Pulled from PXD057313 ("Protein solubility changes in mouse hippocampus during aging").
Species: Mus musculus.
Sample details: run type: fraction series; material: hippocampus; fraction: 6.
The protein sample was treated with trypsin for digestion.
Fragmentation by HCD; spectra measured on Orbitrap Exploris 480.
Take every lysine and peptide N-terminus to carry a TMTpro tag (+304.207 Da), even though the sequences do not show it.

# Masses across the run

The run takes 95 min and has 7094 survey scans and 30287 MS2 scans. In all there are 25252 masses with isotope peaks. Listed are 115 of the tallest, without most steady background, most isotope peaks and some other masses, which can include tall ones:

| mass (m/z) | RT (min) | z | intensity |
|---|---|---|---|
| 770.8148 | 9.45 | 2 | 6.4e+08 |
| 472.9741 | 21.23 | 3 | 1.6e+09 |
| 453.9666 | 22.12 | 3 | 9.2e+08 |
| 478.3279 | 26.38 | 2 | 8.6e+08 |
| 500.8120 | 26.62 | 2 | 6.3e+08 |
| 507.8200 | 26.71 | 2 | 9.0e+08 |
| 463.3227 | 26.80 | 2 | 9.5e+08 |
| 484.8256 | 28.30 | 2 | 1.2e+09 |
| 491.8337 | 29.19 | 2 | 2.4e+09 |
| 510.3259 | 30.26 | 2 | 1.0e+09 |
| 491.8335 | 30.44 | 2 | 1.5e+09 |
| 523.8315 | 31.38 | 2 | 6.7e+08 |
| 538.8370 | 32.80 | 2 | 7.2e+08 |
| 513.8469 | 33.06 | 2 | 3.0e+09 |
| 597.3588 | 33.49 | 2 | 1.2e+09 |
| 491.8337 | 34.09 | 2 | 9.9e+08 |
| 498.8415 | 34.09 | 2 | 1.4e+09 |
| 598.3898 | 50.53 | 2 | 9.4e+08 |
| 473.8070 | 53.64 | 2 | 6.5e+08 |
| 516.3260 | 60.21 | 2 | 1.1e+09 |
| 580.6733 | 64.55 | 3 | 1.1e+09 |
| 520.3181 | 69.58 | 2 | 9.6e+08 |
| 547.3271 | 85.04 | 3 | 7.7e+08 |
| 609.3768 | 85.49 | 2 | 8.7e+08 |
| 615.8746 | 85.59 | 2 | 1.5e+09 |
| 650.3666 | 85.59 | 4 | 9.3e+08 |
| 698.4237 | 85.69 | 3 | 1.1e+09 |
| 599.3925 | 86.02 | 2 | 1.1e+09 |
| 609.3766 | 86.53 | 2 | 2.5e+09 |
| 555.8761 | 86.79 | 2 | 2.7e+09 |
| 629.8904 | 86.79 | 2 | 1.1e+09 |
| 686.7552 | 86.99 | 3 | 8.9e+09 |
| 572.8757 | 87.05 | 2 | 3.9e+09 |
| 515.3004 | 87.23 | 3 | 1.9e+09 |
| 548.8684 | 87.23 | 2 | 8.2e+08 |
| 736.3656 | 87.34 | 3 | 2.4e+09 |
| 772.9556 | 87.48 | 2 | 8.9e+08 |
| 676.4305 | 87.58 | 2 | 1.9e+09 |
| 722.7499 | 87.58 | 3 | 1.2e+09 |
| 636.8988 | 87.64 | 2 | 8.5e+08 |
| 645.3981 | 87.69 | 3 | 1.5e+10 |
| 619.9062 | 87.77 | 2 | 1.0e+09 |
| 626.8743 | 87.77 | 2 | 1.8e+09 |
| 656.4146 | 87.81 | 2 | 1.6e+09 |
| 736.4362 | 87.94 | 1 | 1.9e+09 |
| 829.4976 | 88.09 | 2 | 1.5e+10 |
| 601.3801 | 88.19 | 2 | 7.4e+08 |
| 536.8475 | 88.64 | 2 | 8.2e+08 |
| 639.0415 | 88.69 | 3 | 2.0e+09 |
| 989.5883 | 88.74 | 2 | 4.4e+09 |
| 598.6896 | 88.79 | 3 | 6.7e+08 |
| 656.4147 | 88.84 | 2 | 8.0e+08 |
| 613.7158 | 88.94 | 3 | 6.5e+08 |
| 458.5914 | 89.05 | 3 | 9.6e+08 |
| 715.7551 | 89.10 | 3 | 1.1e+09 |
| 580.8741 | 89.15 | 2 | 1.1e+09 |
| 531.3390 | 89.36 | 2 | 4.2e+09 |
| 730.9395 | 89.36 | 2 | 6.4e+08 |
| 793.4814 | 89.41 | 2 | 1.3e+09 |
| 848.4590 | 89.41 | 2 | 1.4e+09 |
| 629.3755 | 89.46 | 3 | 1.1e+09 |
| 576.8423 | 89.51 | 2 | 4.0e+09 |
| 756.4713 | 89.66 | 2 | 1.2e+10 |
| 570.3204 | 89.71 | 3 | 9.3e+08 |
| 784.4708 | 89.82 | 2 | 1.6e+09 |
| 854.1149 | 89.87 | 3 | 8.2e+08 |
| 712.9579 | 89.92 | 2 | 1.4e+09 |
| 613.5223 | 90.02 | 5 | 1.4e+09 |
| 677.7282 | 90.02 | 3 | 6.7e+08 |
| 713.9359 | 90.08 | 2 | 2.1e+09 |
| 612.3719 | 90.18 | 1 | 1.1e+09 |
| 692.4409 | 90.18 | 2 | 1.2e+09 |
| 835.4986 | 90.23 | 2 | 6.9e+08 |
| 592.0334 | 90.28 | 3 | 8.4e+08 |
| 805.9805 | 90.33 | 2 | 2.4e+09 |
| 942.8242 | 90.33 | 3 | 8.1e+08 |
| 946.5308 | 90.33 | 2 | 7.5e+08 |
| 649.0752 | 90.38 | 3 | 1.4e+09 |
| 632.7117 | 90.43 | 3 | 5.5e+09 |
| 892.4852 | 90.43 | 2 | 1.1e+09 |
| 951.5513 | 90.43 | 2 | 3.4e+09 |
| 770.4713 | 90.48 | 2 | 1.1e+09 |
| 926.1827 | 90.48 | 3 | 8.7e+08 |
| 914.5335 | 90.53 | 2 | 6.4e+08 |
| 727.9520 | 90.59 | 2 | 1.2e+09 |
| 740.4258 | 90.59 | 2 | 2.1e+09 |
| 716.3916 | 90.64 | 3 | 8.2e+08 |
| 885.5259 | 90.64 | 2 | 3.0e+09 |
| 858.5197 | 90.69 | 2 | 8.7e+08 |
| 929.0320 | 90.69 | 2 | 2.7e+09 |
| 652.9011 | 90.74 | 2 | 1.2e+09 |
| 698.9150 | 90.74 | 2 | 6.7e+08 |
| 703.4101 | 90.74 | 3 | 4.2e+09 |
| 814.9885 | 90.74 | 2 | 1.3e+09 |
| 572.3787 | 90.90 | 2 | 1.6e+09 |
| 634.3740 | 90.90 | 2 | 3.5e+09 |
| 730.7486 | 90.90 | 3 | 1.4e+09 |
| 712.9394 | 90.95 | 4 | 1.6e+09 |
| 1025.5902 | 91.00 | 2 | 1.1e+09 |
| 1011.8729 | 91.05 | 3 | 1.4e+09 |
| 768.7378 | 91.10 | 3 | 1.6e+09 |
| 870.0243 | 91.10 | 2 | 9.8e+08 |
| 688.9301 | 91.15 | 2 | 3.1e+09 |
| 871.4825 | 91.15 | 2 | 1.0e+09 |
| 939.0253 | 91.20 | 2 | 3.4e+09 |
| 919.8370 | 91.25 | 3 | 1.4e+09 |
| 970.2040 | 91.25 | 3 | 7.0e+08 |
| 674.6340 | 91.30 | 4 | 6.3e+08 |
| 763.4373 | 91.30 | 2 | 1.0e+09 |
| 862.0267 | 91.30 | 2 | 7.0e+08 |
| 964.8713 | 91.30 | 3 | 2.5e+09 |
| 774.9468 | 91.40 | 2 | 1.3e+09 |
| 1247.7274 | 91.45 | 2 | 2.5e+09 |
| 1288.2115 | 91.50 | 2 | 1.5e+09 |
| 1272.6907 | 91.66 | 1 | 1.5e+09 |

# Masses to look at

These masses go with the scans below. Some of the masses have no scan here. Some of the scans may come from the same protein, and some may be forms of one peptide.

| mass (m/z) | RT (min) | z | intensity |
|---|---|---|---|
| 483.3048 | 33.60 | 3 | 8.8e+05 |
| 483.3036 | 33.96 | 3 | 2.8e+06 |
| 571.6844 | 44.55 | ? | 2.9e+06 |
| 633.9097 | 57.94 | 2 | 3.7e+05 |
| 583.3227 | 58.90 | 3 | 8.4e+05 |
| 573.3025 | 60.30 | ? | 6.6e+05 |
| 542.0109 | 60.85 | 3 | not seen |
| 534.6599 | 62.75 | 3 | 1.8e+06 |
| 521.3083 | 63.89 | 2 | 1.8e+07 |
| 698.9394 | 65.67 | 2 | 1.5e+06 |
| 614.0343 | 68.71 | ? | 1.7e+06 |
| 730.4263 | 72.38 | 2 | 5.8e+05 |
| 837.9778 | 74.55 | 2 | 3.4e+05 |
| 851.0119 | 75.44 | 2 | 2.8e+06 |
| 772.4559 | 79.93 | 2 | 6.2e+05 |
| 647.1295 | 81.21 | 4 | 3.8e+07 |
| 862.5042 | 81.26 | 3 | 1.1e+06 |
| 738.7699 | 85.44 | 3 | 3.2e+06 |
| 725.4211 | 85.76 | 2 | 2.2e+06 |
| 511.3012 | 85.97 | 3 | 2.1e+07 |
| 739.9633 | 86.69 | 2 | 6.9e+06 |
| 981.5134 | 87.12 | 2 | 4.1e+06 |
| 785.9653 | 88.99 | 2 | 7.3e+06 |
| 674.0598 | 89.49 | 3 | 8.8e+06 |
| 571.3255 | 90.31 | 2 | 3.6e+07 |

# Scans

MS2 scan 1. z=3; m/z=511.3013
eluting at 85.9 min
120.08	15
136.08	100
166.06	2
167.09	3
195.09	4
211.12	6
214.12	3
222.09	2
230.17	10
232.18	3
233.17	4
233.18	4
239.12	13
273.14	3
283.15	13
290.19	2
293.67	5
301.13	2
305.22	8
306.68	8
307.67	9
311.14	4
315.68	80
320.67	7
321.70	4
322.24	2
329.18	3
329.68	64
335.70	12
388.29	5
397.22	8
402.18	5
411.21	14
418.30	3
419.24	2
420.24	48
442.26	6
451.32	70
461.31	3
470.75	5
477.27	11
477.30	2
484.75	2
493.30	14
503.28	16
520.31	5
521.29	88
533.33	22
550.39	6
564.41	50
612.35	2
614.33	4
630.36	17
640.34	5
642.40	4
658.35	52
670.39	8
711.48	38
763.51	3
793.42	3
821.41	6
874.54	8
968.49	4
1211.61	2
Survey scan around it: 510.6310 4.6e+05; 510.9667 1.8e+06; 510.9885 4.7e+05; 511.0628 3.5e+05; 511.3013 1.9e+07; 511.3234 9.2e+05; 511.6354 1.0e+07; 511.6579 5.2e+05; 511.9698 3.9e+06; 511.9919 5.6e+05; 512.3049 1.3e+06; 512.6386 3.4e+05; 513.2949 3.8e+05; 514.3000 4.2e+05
Peaks accounted for:
* 120.08 = imm. F
* 136.08 = imm. Y
* 211.12 = int TH-CO
* 239.12 = int TH
* 273.14 = int HY-CO
* 283.15 = int YF-CO
* 301.13 = int HY
* 305.22 = intact tag
* 311.14 = int YF
* 320.67 = b3-H2O++
* 329.68 = b3++
* 402.18 = int THY
* 411.21 = b4++
* 420.24 = b1
* 451.32 = y1
* 484.75 = b5++
* 493.30 = a2
* 503.28 = b2-H2O
* 521.29 = b2
* 564.41 = y2
* 630.36 = a3
* 640.34 = b3-H2O
* 658.35 = b3
* 711.48 = y3
* 793.42 = a4
* 821.41 = b4
* 874.54 = y4
* 968.49 = b5
Putative peptide: DTHYFIK - secure
Source protein: Teneurin-3 (Tenm3, Q9WTS6) (or a close relative)

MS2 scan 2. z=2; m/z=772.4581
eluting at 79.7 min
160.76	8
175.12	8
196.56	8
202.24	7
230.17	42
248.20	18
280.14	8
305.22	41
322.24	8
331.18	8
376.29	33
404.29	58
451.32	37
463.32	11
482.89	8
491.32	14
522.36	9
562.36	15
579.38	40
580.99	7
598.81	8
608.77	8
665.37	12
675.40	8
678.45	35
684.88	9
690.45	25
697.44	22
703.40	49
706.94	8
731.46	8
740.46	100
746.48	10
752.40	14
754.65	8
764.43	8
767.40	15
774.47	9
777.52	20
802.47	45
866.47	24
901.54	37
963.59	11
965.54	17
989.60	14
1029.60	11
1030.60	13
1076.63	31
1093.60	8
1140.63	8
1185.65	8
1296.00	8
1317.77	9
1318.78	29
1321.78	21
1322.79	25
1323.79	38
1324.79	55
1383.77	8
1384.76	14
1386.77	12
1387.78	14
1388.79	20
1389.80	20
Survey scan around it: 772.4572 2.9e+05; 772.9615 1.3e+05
Peaks accounted for:
* 305.22 = intact tag
* 376.29 = a1
* 404.29 = b1
* 451.32 = y1
* 463.32 = a2
* 491.32 = b2
* 562.36 = y2-NH3
* 579.38 = y2
* 678.45 = y3
* 703.40 = b4-CH4SO
* 740.46 = precursor-CH4SO++
* 767.40 = b4
* 777.52 = y4
* 802.47 = b5-CH4SO
* 866.47 = b5
* 901.54 = b6-CH4SO
* 965.54 = b6
* 989.60 = y6-CH4SO
* 1029.60 = b7-CH4SO
* 1030.60 = b7-CH4SO 13C
* 1076.63 = y7-CH4SO
* 1093.60 = b7
* 1140.63 = y7
Putative peptide: VSM[Oxidation]EVVQK - secure
Source protein: Quinone oxidoreductase-like protein 1 (Cryzl1, Q921W4)

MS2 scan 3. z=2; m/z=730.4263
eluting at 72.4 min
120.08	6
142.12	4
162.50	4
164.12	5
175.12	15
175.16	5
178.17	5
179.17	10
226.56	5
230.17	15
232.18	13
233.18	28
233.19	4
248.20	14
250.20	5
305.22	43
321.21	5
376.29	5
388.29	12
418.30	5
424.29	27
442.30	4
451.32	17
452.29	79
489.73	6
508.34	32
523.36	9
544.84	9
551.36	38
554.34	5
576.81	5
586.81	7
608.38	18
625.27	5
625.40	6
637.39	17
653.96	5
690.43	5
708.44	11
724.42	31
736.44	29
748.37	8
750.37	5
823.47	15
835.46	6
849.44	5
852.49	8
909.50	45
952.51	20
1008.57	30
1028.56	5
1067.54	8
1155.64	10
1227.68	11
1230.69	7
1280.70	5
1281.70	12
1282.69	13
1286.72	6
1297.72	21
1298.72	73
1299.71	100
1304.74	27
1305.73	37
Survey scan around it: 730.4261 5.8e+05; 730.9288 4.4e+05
Peaks accounted for:
* 120.08 = imm. F
* 305.22 = intact tag
* 424.29 = a1
* 451.32 = y1
* 452.29 = b1
* 508.34 = y2
* 523.36 = a2
* 551.36 = b2
* 608.38 = b3
* 637.39 = y3
* 708.44 = a4
* 724.42 = y4
* 736.44 = b4
* 823.47 = b5
* 835.46 = y5-NH3
* 852.49 = y5
* 909.50 = y6
* 952.51 = b6
* 1008.57 = y7
Putative peptide: FVGQSEGK - secure
Source protein: SAFB-like transcription modulator (Sltm, Q8CH25)

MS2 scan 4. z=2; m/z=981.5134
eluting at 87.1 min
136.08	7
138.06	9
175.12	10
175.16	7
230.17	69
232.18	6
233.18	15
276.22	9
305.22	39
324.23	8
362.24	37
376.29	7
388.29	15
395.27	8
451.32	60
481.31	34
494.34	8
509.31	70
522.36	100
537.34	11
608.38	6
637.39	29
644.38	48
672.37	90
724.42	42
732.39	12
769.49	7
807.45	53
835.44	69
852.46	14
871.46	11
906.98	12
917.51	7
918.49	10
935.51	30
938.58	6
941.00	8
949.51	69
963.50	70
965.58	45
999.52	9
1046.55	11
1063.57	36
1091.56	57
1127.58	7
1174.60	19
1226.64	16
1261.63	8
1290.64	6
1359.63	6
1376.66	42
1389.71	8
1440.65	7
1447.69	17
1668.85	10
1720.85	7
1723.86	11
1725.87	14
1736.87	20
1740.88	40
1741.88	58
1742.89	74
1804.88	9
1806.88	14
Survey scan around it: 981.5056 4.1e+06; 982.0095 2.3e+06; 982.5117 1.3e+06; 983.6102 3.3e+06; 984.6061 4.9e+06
Peaks accounted for:
* 136.08 = imm. Y
* 305.22 = intact tag
* 362.24 = b1
* 451.32 = y1
* 481.31 = a2
* 509.31 = b2
* 522.36 = y2
* 637.39 = y3
* 644.38 = a3
* 672.37 = b3
* 724.42 = y4
* 835.44 = b4
* 871.46 = y5
* 935.51 = y6-CH4SO
* 949.51 = precursor-CH4SO++
* 963.50 = b5
* 999.52 = y6
* 1091.56 = b6
* 1127.58 = y7
* 1174.60 = b7-CH4SO
* 1226.64 = y8-CH4SO
* 1261.63 = b8-CH4SO
* 1290.64 = y8
* 1376.66 = b9-CH4SO
* 1389.71 = y9-CH4SO
* 1440.65 = b9
* 1447.69 = b10-CH4SO
Putative peptide: GFYYQQM[Oxidation]SDAK - probable
Source protein: Solute carrier family 7 member 14 (Slc7a14, Q8BXR1)

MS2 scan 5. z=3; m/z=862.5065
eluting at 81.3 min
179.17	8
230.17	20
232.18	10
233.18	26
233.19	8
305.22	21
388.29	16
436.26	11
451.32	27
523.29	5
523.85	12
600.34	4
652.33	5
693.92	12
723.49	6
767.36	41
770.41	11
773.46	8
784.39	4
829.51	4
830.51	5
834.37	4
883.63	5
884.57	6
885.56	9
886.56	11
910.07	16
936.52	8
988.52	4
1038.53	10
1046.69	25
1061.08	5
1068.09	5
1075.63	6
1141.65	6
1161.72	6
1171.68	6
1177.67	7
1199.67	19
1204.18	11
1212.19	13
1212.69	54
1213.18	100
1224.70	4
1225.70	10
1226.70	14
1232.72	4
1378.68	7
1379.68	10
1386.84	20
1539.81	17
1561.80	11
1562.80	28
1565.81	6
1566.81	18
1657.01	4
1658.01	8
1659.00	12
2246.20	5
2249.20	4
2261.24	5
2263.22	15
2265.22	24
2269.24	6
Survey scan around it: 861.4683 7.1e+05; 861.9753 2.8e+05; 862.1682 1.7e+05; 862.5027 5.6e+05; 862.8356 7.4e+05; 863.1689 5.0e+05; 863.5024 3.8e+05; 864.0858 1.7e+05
Peaks accounted for:
* 305.22 = intact tag
* 436.26 = b1
* 451.32 = y1
* 523.29 = b2
* 523.85 = y3++
* 600.34 = b5++
* 652.33 = b3
* 693.92 = y6++
* 767.36 = b4
* 770.41 = b8++
* 773.46 = int DKPQ
* 883.63 = y2
* 910.07 = y7++
* 936.52 = int PQDYK
* 1046.69 = y3
* 1068.09 = b10++
* 1075.63 = y10++
* 1161.72 = y4
* 1171.68 = a5
* 1199.67 = b5
* 1386.84 = y6
* 1539.81 = b8
Putative peptide: MSEDKPQDYKK - secure
Source protein: Catenin beta-1 (Ctnnb1, Q02248)

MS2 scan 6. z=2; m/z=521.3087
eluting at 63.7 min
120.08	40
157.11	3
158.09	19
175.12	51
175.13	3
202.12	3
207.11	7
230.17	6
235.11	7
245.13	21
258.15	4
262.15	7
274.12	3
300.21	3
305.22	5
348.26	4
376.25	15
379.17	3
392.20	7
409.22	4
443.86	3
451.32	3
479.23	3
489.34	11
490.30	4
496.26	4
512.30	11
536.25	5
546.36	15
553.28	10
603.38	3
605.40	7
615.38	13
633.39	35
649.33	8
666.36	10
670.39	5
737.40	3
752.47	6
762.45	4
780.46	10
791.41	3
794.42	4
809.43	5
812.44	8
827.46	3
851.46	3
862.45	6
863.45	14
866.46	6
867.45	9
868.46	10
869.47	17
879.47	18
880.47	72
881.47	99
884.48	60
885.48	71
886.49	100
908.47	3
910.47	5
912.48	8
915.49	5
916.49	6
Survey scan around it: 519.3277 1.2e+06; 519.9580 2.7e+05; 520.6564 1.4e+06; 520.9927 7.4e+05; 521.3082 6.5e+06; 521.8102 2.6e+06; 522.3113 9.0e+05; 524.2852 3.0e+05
Peaks accounted for:
* 120.08 = imm. F
* 157.11 = y1-H2O
* 158.09 = y1-NH3
* 175.12 = y1
* 245.13 = y2-NH3
* 258.15 = int LGS
* 262.15 = y2
* 305.22 = intact tag
* 348.26 = a1
* 376.25 = b1
* 379.17 = int GSFS
* 392.20 = y3-NH3
* 409.22 = y3
* 479.23 = y4-NH3
* 489.34 = b2
* 496.26 = y4
* 512.30 = precursor-H2O++
* 536.25 = y5-NH3
* 546.36 = b3
* 553.28 = y5
* 605.40 = a4
* 615.38 = b4-H2O
* 633.39 = b4
* 649.33 = y6-NH3
* 666.36 = y6
* 752.47 = a5
* 762.45 = b5-H2O
* 780.46 = b5
Putative peptide: ALGSFSR - secure
Source protein: Microtubule-associated protein (Map4, A0A0G2JG35)

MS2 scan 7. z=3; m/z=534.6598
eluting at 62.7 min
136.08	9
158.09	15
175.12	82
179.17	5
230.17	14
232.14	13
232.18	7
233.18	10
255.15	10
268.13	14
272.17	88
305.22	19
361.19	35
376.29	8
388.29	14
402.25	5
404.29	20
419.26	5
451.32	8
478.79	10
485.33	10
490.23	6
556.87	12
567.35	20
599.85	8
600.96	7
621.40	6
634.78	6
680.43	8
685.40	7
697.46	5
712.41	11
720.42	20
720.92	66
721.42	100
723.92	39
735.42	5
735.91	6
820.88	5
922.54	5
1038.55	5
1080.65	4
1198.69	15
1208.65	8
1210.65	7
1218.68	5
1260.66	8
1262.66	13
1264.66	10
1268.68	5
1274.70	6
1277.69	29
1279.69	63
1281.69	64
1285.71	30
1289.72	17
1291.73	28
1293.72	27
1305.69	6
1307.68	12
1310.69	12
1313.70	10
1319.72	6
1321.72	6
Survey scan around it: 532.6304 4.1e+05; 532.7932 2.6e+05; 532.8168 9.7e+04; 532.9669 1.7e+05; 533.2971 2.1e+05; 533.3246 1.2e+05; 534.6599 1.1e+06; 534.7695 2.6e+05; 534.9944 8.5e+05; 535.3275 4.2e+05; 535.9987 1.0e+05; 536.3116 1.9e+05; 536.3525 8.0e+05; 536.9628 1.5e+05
Peaks accounted for:
* 136.08 = imm. Y
* 158.09 = y1-NH3
* 175.12 = y1
* 305.22 = intact tag
* 361.19 = y3
* 376.29 = a1
* 404.29 = b1
* 490.23 = y4
* 556.87 = b4++
* 567.35 = b2
* 599.85 = y7++
* 621.40 = b5++
* 680.43 = b3
* 922.54 = y5
* 1198.69 = y7
Putative peptide: VYIKEGER - secure
Source protein: Cytoplasmic FMR1-interacting protein 2 (Cyfip2, Q5SQX6)

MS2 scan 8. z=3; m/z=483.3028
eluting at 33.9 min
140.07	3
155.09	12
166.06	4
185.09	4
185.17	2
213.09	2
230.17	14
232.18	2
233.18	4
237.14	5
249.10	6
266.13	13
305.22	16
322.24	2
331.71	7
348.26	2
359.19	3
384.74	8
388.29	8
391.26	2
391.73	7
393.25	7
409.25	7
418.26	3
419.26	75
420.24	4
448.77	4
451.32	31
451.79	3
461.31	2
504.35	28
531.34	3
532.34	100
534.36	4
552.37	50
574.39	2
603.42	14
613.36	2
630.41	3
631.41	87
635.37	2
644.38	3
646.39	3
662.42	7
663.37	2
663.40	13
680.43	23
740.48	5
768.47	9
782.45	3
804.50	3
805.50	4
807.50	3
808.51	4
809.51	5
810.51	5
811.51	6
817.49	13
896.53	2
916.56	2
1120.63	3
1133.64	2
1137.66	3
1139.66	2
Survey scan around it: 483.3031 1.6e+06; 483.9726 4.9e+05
Peaks accounted for:
* 237.14 = int VH
* 266.13 = int HQ
* 305.22 = intact tag
* 331.71 = y3-H2O++
* 384.74 = b4++
* 391.26 = a1
* 409.25 = y4++
* 419.26 = b1
* 448.77 = b5++
* 451.32 = y1
* 504.35 = a2
* 532.34 = b2
* 534.36 = y2-H2O
* 552.37 = y2
* 603.42 = a3
* 631.41 = b3
* 662.42 = y3-H2O
* 663.40 = y3-NH3
* 680.43 = y3
* 740.48 = a4
* 768.47 = b4
* 817.49 = y4
* 896.53 = b5
* 916.56 = y5
Putative peptide: NIVHQTK - secure
Source protein: Aftiphilin (Aftph, Q80WT5)

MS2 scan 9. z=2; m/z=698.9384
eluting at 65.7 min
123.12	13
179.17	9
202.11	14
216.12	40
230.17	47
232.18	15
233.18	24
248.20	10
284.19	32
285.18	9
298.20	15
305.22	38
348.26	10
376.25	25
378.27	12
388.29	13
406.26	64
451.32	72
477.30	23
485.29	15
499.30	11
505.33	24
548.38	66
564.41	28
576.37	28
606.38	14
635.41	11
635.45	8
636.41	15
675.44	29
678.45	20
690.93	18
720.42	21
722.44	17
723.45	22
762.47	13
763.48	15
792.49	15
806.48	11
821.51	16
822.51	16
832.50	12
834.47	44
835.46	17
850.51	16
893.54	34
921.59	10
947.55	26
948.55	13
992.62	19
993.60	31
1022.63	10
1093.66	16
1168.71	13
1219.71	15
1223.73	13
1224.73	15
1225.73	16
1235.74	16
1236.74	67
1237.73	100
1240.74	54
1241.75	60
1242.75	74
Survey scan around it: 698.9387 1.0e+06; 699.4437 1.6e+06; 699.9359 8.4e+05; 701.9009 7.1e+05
Peaks accounted for:
* 305.22 = intact tag
* 348.26 = a1
* 376.25 = b1
* 451.32 = y1
* 477.30 = b2
* 548.38 = y2
* 576.37 = b3
* 635.41 = y3
* 675.44 = b4
* 722.44 = y4
* 762.47 = b5
* 821.51 = y5
* 822.51 = y5 13C
Putative peptide: ATVVSSPK - probable
Source protein: Zinc finger protein 638 (Znf638, Q61464)

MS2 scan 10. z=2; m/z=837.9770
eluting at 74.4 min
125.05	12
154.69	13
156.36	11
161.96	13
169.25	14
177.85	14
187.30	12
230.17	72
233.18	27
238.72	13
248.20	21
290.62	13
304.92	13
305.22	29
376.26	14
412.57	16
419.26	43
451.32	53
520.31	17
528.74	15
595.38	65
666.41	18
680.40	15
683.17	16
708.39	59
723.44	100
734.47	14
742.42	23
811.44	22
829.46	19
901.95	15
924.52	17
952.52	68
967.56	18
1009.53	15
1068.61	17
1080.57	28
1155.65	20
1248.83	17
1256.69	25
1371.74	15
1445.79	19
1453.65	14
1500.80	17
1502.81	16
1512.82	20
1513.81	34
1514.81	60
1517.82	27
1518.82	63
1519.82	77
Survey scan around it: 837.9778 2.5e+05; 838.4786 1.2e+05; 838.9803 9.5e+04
Peaks accounted for:
* 305.22 = intact tag
* 419.26 = b1
* 451.32 = y1
* 520.31 = b2
* 595.38 = y3
* 666.41 = y4
* 680.40 = a4
* 708.39 = b4
* 723.44 = y5
* 829.46 = precursor-NH3++
* 924.52 = a6
* 952.52 = b6
* 967.56 = y7
* 1009.53 = b7
* 1068.61 = y8
* 1080.57 = b8
* 1155.65 = y9
* 1256.69 = y10
Putative peptide: NTSTMIGAGSK - secure
Source protein: Serine/threonine-protein kinase PAK 1 (Pak1, O88643)

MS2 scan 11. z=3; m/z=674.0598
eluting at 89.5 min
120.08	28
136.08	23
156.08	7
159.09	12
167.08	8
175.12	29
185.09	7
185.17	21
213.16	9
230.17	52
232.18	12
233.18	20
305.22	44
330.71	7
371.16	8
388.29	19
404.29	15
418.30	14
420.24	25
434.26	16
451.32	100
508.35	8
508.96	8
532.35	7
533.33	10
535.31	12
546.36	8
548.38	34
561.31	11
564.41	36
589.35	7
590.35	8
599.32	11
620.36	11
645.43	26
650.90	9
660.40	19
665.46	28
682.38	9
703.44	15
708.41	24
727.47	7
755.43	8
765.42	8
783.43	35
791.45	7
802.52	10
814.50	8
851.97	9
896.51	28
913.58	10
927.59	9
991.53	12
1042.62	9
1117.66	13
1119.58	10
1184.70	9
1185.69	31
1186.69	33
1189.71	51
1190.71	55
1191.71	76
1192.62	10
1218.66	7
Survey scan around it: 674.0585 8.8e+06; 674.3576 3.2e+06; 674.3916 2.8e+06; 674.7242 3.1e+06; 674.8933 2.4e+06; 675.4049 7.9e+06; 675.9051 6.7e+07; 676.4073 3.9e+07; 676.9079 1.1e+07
Peaks accounted for:
* 305.22 = intact tag
* 404.29 = b1
* 451.32 = y1
* 532.35 = b2
* 564.41 = y2
* 660.40 = b3
* 665.46 = y3
* 791.45 = b4
* 802.52 = y4
* 991.53 = b6
* 1119.58 = b7
* 1218.66 = b8
Putative peptide: VQQMAEQVHTLK - secure
Source protein: Golgin subfamily A member 2 (Golga2, Q921M4)

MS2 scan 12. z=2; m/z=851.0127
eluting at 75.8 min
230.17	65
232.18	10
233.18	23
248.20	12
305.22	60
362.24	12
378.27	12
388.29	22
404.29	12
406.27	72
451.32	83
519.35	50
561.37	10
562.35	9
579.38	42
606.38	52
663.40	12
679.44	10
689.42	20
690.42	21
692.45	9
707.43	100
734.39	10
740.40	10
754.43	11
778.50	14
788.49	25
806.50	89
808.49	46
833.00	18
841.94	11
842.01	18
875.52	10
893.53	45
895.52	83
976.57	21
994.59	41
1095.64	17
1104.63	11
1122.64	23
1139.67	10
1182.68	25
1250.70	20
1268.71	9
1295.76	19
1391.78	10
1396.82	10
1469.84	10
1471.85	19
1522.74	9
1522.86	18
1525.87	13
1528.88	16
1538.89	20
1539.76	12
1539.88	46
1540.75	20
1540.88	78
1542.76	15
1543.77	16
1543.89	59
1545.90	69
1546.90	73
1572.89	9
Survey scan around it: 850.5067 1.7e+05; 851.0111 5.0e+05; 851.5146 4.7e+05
Peaks accounted for:
* 305.22 = intact tag
* 378.27 = a1
* 406.27 = b1
* 451.32 = y1
* 519.35 = b2
* 561.37 = y2-H2O
* 562.35 = y2-NH3
* 579.38 = y2
* 606.38 = b3
* 679.44 = a4
* 689.42 = b4-H2O
* 690.42 = y3-NH3
* 707.43 = b4
* 778.50 = a5
* 788.49 = b5-H2O
* 806.50 = b5
* 808.49 = y4
* 842.01 = precursor-H2O++
* 875.52 = b6-H2O
* 893.53 = b6
* 895.52 = y5
* 976.57 = b7-H2O
* 994.59 = b7
* 1095.64 = y7
* 1104.63 = b8-H2O
* 1122.64 = b8
* 1182.68 = y8
* 1250.70 = b9
* 1295.76 = y9
Putative peptide: TLSTVSTQQK - secure
Source protein: Golgin subfamily A member 2 (Golga2, Q921M4)

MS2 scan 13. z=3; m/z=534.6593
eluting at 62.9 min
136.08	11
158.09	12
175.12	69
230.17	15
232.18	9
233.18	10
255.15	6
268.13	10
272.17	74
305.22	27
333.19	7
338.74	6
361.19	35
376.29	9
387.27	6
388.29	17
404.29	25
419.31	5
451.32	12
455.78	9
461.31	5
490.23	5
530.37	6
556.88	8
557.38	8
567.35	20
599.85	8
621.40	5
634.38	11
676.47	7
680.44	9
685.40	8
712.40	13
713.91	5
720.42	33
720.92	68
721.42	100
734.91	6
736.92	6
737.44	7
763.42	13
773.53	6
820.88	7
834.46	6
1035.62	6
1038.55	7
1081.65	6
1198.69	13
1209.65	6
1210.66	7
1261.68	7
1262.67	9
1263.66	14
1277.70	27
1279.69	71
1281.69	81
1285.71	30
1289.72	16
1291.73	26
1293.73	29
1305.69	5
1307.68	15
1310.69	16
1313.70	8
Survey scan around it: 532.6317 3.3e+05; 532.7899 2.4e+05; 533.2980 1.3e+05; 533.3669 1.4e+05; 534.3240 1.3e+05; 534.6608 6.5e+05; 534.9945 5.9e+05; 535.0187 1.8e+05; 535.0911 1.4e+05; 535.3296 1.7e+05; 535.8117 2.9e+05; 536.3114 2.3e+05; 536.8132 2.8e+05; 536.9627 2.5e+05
The same precursor as scan 7 and at about the same time. Recurring here: scan 7's b3, b4++, b5++, y1, y3, y4, y7 and y7++.
Peaks accounted for:
* 136.08 = imm. Y
* 158.09 = y1-NH3
* 175.12 = y1
* 305.22 = intact tag
* 361.19 = y3
* 376.29 = a1
* 404.29 = b1
* 490.23 = y4
* 556.88 = b4++
* 557.38 = b4++ 13C
* 567.35 = b2
* 599.85 = y7++
* 621.40 = b5++
* 680.44 = b3
* 1035.62 = y6
* 1198.69 = y7
Putative peptide: VYIKEGER - secure
Source protein: Cytoplasmic FMR1-interacting protein 2 (Cyfip2, Q5SQX6)

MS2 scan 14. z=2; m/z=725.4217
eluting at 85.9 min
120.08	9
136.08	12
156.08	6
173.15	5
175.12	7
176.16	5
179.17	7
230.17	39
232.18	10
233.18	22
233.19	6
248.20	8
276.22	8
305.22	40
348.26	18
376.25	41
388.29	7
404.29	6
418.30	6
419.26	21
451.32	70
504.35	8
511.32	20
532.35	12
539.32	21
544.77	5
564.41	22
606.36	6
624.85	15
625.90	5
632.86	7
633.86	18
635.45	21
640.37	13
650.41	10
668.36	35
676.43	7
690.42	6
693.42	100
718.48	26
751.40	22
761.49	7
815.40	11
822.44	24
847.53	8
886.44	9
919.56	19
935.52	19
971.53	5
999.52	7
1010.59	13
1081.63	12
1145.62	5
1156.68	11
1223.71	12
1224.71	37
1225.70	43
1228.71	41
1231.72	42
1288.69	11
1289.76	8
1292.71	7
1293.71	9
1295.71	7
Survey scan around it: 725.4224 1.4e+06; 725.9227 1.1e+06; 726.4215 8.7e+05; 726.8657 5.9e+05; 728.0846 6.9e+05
Peaks accounted for:
* 136.08 = imm. Y
* 305.22 = intact tag
* 348.26 = a1
* 376.25 = b1
* 451.32 = y1
* 511.32 = a2
* 539.32 = b2
* 564.41 = y2
* 635.45 = y3
* 640.37 = a3
* 668.36 = b3
* 693.42 = precursor-CH4SO++
* 718.48 = y4-CH4SO
* 751.40 = b4-CH4SO
* 815.40 = b4
* 822.44 = b5-CH4SO
* 847.53 = y5-CH4SO
* 886.44 = b5
* 935.52 = b6-CH4SO
* 971.53 = a6
* 999.52 = b6
* 1010.59 = y6-CH4SO
Putative peptide: AYEM[Oxidation]ALK - secure
Source protein: Glycolipid transfer protein (Gltp, Q9JL62)

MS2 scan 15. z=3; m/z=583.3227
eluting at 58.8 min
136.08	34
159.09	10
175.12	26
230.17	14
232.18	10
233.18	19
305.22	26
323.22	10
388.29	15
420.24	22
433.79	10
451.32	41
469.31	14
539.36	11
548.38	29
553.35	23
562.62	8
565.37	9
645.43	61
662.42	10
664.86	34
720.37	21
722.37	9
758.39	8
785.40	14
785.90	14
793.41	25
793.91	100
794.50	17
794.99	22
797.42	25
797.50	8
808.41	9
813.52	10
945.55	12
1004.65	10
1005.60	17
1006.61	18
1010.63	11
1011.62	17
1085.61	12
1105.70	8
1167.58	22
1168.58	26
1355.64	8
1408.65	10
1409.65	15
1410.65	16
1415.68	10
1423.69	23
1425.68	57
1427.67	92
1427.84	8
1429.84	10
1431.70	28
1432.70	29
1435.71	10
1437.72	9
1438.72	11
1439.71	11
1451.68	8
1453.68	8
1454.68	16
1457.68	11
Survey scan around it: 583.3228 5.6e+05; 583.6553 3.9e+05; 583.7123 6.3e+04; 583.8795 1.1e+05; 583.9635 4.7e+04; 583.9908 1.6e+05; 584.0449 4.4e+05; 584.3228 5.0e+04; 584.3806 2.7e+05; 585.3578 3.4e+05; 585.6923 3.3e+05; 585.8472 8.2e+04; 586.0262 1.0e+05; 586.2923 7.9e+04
Peaks accounted for:
* 136.08 = imm. Y
* 159.09 = imm. W
* 175.12 = y1
* 305.22 = intact tag
* 420.24 = b1
* 664.86 = y9++
* 720.37 = b4
* 1085.61 = y7
Putative peptide: DGWGYGSNKR - probable
Source protein: Scaffold attachment factor B1 (Safb, D3YXK2)

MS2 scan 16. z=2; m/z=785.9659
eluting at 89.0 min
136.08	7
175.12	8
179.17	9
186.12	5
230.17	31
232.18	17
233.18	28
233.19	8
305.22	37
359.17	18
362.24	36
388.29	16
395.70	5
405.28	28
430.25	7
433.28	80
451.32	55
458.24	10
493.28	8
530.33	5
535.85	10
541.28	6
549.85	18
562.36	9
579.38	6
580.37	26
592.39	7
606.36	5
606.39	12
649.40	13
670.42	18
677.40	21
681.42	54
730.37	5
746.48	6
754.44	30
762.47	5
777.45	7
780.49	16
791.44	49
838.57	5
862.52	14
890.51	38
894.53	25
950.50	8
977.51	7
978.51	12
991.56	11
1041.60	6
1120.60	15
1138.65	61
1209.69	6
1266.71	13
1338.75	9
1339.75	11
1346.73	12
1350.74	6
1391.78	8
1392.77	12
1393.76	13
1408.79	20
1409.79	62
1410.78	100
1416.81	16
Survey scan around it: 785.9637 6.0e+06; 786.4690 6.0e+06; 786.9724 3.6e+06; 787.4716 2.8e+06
Peaks accounted for:
* 305.22 = intact tag
* 359.17 = int PFN
* 362.24 = b1
* 405.28 = a2
* 433.28 = b2
* 451.32 = y1
* 458.24 = int PFNV
* 530.33 = b3
* 562.36 = y2-H2O
* 580.37 = y2
* 649.40 = a4
* 677.40 = b4
* 681.42 = y3
* 762.47 = y4-H2O
* 777.45 = precursor-NH3++
* 780.49 = y4
* 791.44 = b5
* 862.52 = a6
* 890.51 = b6
* 894.53 = y5
* 991.56 = b7
* 1041.60 = y6
* 1120.60 = b8
* 1138.65 = y7
* 1209.69 = y8
Putative peptide: GAPFNVTEK - secure
Source protein: Probable RNA-binding protein 19 (Rbm19, Q8R3C6)

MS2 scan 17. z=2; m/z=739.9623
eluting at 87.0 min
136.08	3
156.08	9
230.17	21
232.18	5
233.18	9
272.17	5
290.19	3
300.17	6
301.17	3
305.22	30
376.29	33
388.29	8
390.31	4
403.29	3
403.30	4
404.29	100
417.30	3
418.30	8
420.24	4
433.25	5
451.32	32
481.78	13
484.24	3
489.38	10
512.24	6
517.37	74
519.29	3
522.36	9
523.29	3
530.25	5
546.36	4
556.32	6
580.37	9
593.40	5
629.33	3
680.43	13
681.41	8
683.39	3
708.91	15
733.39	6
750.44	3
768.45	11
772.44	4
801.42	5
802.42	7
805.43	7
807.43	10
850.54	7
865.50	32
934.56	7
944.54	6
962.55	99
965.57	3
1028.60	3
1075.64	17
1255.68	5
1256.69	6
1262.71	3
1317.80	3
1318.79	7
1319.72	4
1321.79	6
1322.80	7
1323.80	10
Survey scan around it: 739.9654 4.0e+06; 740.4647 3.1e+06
Peaks accounted for:
* 305.22 = intact tag
* 376.29 = a1
* 404.29 = b1
* 433.25 = y5++
* 451.32 = y1
* 481.78 = y6++
* 489.38 = a2
* 512.24 = int PPSTE
* 517.37 = b2
* 580.37 = y2
* 681.41 = y3
* 750.44 = y4-H2O
* 768.45 = y4
* 865.50 = y5
* 944.54 = y6-H2O
* 962.55 = y6
* 1028.60 = b7
* 1075.64 = y7
Putative peptide: VLPPSTEK - secure
Source protein: Uncharacterized protein KIAA1671 (Kiaa1671, Q8BRV5)

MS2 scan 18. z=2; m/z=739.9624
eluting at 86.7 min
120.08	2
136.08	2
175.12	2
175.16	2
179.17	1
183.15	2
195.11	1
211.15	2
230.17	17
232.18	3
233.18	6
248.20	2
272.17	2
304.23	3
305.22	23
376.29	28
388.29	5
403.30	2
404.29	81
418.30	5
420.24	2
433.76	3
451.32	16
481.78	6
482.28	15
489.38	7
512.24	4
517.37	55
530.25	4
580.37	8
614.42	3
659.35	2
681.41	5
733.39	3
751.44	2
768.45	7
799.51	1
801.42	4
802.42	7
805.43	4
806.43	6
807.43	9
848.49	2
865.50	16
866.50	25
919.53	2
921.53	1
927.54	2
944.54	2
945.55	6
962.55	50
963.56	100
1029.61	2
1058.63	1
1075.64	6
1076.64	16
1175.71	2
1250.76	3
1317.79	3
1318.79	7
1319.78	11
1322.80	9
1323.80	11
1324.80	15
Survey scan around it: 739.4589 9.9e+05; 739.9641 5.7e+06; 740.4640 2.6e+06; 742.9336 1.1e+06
Same precursor as scan 17 and at about the same time. The peaks in common include scan 17's y1, y2, y3, y4, y5, y6, y6++ and y7.
Peaks accounted for:
* 183.15 = int LP-CO
* 195.11 = int PP
* 211.15 = int LP
* 305.22 = intact tag
* 376.29 = a1
* 404.29 = b1
* 451.32 = y1
* 481.78 = y6++
* 489.38 = a2
* 512.24 = int PPSTE
* 517.37 = b2
* 580.37 = y2
* 614.42 = b3
* 681.41 = y3
* 768.45 = y4
* 865.50 = y5
* 944.54 = y6-H2O
* 962.55 = y6
* 1075.64 = y7
Putative peptide: VLPPSTEK - secure
Source protein: Uncharacterized protein KIAA1671 (Kiaa1671, Q8BRV5)

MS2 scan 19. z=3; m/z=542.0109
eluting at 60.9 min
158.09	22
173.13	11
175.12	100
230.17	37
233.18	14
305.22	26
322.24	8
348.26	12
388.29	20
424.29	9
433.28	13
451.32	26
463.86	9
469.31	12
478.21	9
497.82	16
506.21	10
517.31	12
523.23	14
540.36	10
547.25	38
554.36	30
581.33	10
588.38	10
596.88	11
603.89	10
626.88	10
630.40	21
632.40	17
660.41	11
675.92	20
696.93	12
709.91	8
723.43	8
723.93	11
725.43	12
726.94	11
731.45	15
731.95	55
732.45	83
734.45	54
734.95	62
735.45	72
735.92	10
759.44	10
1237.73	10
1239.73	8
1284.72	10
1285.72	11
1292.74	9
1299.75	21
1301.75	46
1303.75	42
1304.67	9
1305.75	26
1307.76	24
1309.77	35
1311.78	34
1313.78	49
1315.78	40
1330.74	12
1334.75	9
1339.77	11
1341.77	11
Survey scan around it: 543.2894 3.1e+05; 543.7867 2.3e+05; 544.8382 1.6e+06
Peaks accounted for:
* 158.09 = y1-NH3
* 175.12 = y1
* 305.22 = intact tag
* 424.29 = b2-H2O++
* 433.28 = b1
* 497.82 = b3++
* 517.31 = y5
* 554.36 = b4++
* 603.89 = b5++
* 630.40 = y6
* 632.40 = b6++
* 675.92 = b7++
* 759.44 = y7
Putative peptide: QKELVGSVR - secure
Source protein: Testis-expressed protein 2 (Tex2, Q6ZPJ0)

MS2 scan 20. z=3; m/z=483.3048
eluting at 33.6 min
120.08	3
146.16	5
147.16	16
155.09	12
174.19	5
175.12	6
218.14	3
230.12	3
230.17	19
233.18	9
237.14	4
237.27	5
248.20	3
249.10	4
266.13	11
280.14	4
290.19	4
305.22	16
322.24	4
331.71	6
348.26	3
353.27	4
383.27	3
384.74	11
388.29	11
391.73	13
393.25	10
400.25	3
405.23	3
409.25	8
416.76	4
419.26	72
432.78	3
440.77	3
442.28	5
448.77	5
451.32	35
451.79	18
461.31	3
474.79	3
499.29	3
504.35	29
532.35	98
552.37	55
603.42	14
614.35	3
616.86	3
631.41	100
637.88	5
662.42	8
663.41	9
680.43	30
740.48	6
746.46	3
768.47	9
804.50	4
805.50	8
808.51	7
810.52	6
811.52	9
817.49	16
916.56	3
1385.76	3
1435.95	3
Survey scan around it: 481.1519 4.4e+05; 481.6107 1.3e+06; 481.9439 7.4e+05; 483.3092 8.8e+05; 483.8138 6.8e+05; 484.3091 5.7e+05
The same precursor as scan 8 and at about the same time. Shared peaks include scan 8's b4++, b5++, y1, y2, y3, y4, y4++ and y5.
Peaks accounted for:
* 230.12 = int QT
* 237.14 = int VH
* 266.13 = int HQ
* 305.22 = intact tag
* 331.71 = y3-H2O++
* 384.74 = b4++
* 400.25 = y4-H2O++
* 409.25 = y4++
* 419.26 = b1
* 448.77 = b5++
* 451.32 = y1
* 499.29 = b6++
* 504.35 = a2
* 532.35 = b2
* 552.37 = y2
* 603.42 = a3
* 631.41 = b3
* 662.42 = y3-H2O
* 663.41 = y3-NH3
* 680.43 = y3
* 740.48 = a4
* 768.47 = b4
* 817.49 = y4
* 916.56 = y5
Putative peptide: NIVHQTK - secure
Source protein: Aftiphilin (Aftph, Q80WT5)

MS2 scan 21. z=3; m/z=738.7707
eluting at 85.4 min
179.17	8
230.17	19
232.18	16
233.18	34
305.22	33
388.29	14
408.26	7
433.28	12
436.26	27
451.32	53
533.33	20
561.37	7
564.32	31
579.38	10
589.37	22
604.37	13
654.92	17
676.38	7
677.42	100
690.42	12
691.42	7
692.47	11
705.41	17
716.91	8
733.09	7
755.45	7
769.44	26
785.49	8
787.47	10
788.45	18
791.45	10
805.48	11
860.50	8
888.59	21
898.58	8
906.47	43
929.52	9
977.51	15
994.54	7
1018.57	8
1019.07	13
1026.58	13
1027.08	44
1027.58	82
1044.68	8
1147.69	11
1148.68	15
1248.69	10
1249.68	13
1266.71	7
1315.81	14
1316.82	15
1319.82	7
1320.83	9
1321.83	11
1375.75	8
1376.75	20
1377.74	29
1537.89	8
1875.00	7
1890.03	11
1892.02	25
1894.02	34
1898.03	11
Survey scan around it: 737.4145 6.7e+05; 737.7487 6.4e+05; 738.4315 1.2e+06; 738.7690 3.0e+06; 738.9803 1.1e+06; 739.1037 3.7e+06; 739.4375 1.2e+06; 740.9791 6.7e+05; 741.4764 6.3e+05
Peaks accounted for:
* 305.22 = intact tag
* 408.26 = a1
* 436.26 = b1
* 451.32 = y1
* 564.32 = b2
* 654.92 = y6++
* 677.42 = y3
* 705.41 = b7++
* 733.09 = precursor-NH3+++
* 769.44 = b8++
* 787.47 = y4-H2O
* 788.45 = y4-NH3
* 791.45 = b4
* 805.48 = y4
* 906.47 = b5
* 977.51 = b6
* 1537.89 = b8
Putative peptide: MQINDAKQPEK - secure
Source protein: U3 small nucleolar ribonucleoprotein protein MPP10 (Mphosph10, Q810V0)

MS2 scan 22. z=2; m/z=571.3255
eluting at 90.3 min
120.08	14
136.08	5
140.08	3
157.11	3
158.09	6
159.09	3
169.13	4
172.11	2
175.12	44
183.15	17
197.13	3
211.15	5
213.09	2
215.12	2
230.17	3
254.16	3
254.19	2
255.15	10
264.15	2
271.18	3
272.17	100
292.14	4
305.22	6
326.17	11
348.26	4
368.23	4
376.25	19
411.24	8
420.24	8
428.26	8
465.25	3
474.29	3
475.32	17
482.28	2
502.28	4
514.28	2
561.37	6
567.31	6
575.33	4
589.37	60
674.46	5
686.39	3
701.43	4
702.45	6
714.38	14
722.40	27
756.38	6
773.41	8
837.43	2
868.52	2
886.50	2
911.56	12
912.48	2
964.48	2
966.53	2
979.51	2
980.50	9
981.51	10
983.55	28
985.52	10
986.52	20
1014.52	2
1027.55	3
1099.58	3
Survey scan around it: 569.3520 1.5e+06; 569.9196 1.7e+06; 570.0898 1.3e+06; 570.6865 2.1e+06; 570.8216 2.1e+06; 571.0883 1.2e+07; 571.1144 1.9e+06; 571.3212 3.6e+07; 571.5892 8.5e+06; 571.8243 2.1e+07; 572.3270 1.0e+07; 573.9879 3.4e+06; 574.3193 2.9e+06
Peaks accounted for:
* 120.08 = imm. F
* 157.11 = y1-H2O
* 158.09 = y1-NH3
* 175.12 = y1
* 215.12 = y2-NH3
* 305.22 = intact tag
* 411.24 = y4-NH3
* 420.24 = b1
* 428.26 = y4
* 567.31 = b2
* 575.33 = y5
* 686.39 = a3
* 714.38 = b3
* 722.40 = y6
Putative peptide: DFFPVGR - uncertain
Source protein: Quinone oxidoreductase-like protein 1 (Cryzl1, Q921W4), if the peptide is right

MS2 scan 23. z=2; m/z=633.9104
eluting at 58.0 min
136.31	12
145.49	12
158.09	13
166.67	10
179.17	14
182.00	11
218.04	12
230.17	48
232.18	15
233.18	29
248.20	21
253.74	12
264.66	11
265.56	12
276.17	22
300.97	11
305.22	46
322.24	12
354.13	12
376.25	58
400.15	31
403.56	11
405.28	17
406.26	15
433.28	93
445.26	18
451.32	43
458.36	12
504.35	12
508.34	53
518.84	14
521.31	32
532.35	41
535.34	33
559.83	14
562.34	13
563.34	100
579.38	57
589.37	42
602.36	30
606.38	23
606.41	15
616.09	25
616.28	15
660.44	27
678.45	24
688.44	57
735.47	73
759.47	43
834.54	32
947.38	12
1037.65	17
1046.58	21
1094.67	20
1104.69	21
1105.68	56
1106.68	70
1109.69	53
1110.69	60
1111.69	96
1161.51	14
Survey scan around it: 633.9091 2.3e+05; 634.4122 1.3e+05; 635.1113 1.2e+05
Peaks accounted for:
* 305.22 = intact tag
* 405.28 = a1
* 433.28 = b1
* 451.32 = y1
* 504.35 = a2
* 508.34 = y2
* 532.35 = b2
* 579.38 = y3
* 589.37 = b3
* 660.44 = y4-H2O
* 678.45 = y4
* 688.44 = b4
* 735.47 = y5
* 759.47 = b5
* 834.54 = y6
Putative peptide: QVGVAGK - secure
Source protein: Iron-responsive element-binding protein 2 (Ireb2, Q811J3)

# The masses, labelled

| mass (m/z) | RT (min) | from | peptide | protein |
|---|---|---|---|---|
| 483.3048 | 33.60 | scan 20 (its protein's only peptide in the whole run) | NIVHQTK | Aftph (rests on one peptide) |
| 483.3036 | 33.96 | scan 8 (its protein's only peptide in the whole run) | NIVHQTK | Aftph (rests on one peptide) |
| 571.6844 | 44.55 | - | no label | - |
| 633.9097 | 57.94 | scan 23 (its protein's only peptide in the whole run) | QVGVAGK | Ireb2 (rests on one peptide) |
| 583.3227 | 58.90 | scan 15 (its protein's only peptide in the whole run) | DGWGYGSNKR | Safb (rests on one peptide) |
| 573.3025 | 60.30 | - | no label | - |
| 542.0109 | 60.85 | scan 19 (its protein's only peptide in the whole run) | QKELVGSVR | Tex2 (rests on one peptide) |
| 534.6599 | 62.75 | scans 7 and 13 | VYIKEGER | Cyfip2 |
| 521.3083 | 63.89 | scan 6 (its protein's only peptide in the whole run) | ALGSFSR | Map4 (rests on one peptide) |
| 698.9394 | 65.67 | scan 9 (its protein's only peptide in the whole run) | ATVVSSPK | Znf638 (rests on one peptide) |
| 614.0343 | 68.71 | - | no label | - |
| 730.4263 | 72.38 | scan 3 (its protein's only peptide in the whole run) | FVGQSEGK | Sltm (rests on one peptide) |
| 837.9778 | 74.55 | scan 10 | NTSTMIGAGSK | Pak1 |
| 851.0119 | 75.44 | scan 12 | TLSTVSTQQK | Golga2 |
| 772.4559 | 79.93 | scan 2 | VSM[Oxidation]EVVQK | Cryzl1 |
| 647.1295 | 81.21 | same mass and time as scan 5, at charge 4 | MSEDKPQDYKK | Ctnnb1 |
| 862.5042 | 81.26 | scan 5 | MSEDKPQDYKK | Ctnnb1 |
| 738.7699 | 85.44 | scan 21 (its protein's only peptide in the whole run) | MQINDAKQPEK | Mphosph10 (rests on one peptide) |
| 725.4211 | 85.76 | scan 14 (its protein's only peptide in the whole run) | AYEM[Oxidation]ALK | Gltp (rests on one peptide) |
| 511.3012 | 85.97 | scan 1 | DTHYFIK | Tenm3 (or a close relative) |
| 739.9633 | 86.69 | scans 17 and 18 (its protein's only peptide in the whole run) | VLPPSTEK | Kiaa1671 (rests on one peptide) |
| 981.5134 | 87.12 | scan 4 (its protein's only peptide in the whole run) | GFYYQQM[Oxidation]SDAK | Slc7a14 (rests on one peptide) |
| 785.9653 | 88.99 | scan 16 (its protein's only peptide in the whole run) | GAPFNVTEK | Rbm19 (rests on one peptide) |
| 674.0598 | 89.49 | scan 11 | VQQMAEQVHTLK | Golga2 |
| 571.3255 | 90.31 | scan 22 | DFFPVGR (uncertain) | Cryzl1, if the peptide is right |

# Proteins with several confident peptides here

- Scans 11 and 12: 2 peptides of Golgin subfamily A member 2 (Golga2, Q921M4). These scans cover residues 271-280 and 411-422 of its 999 residues.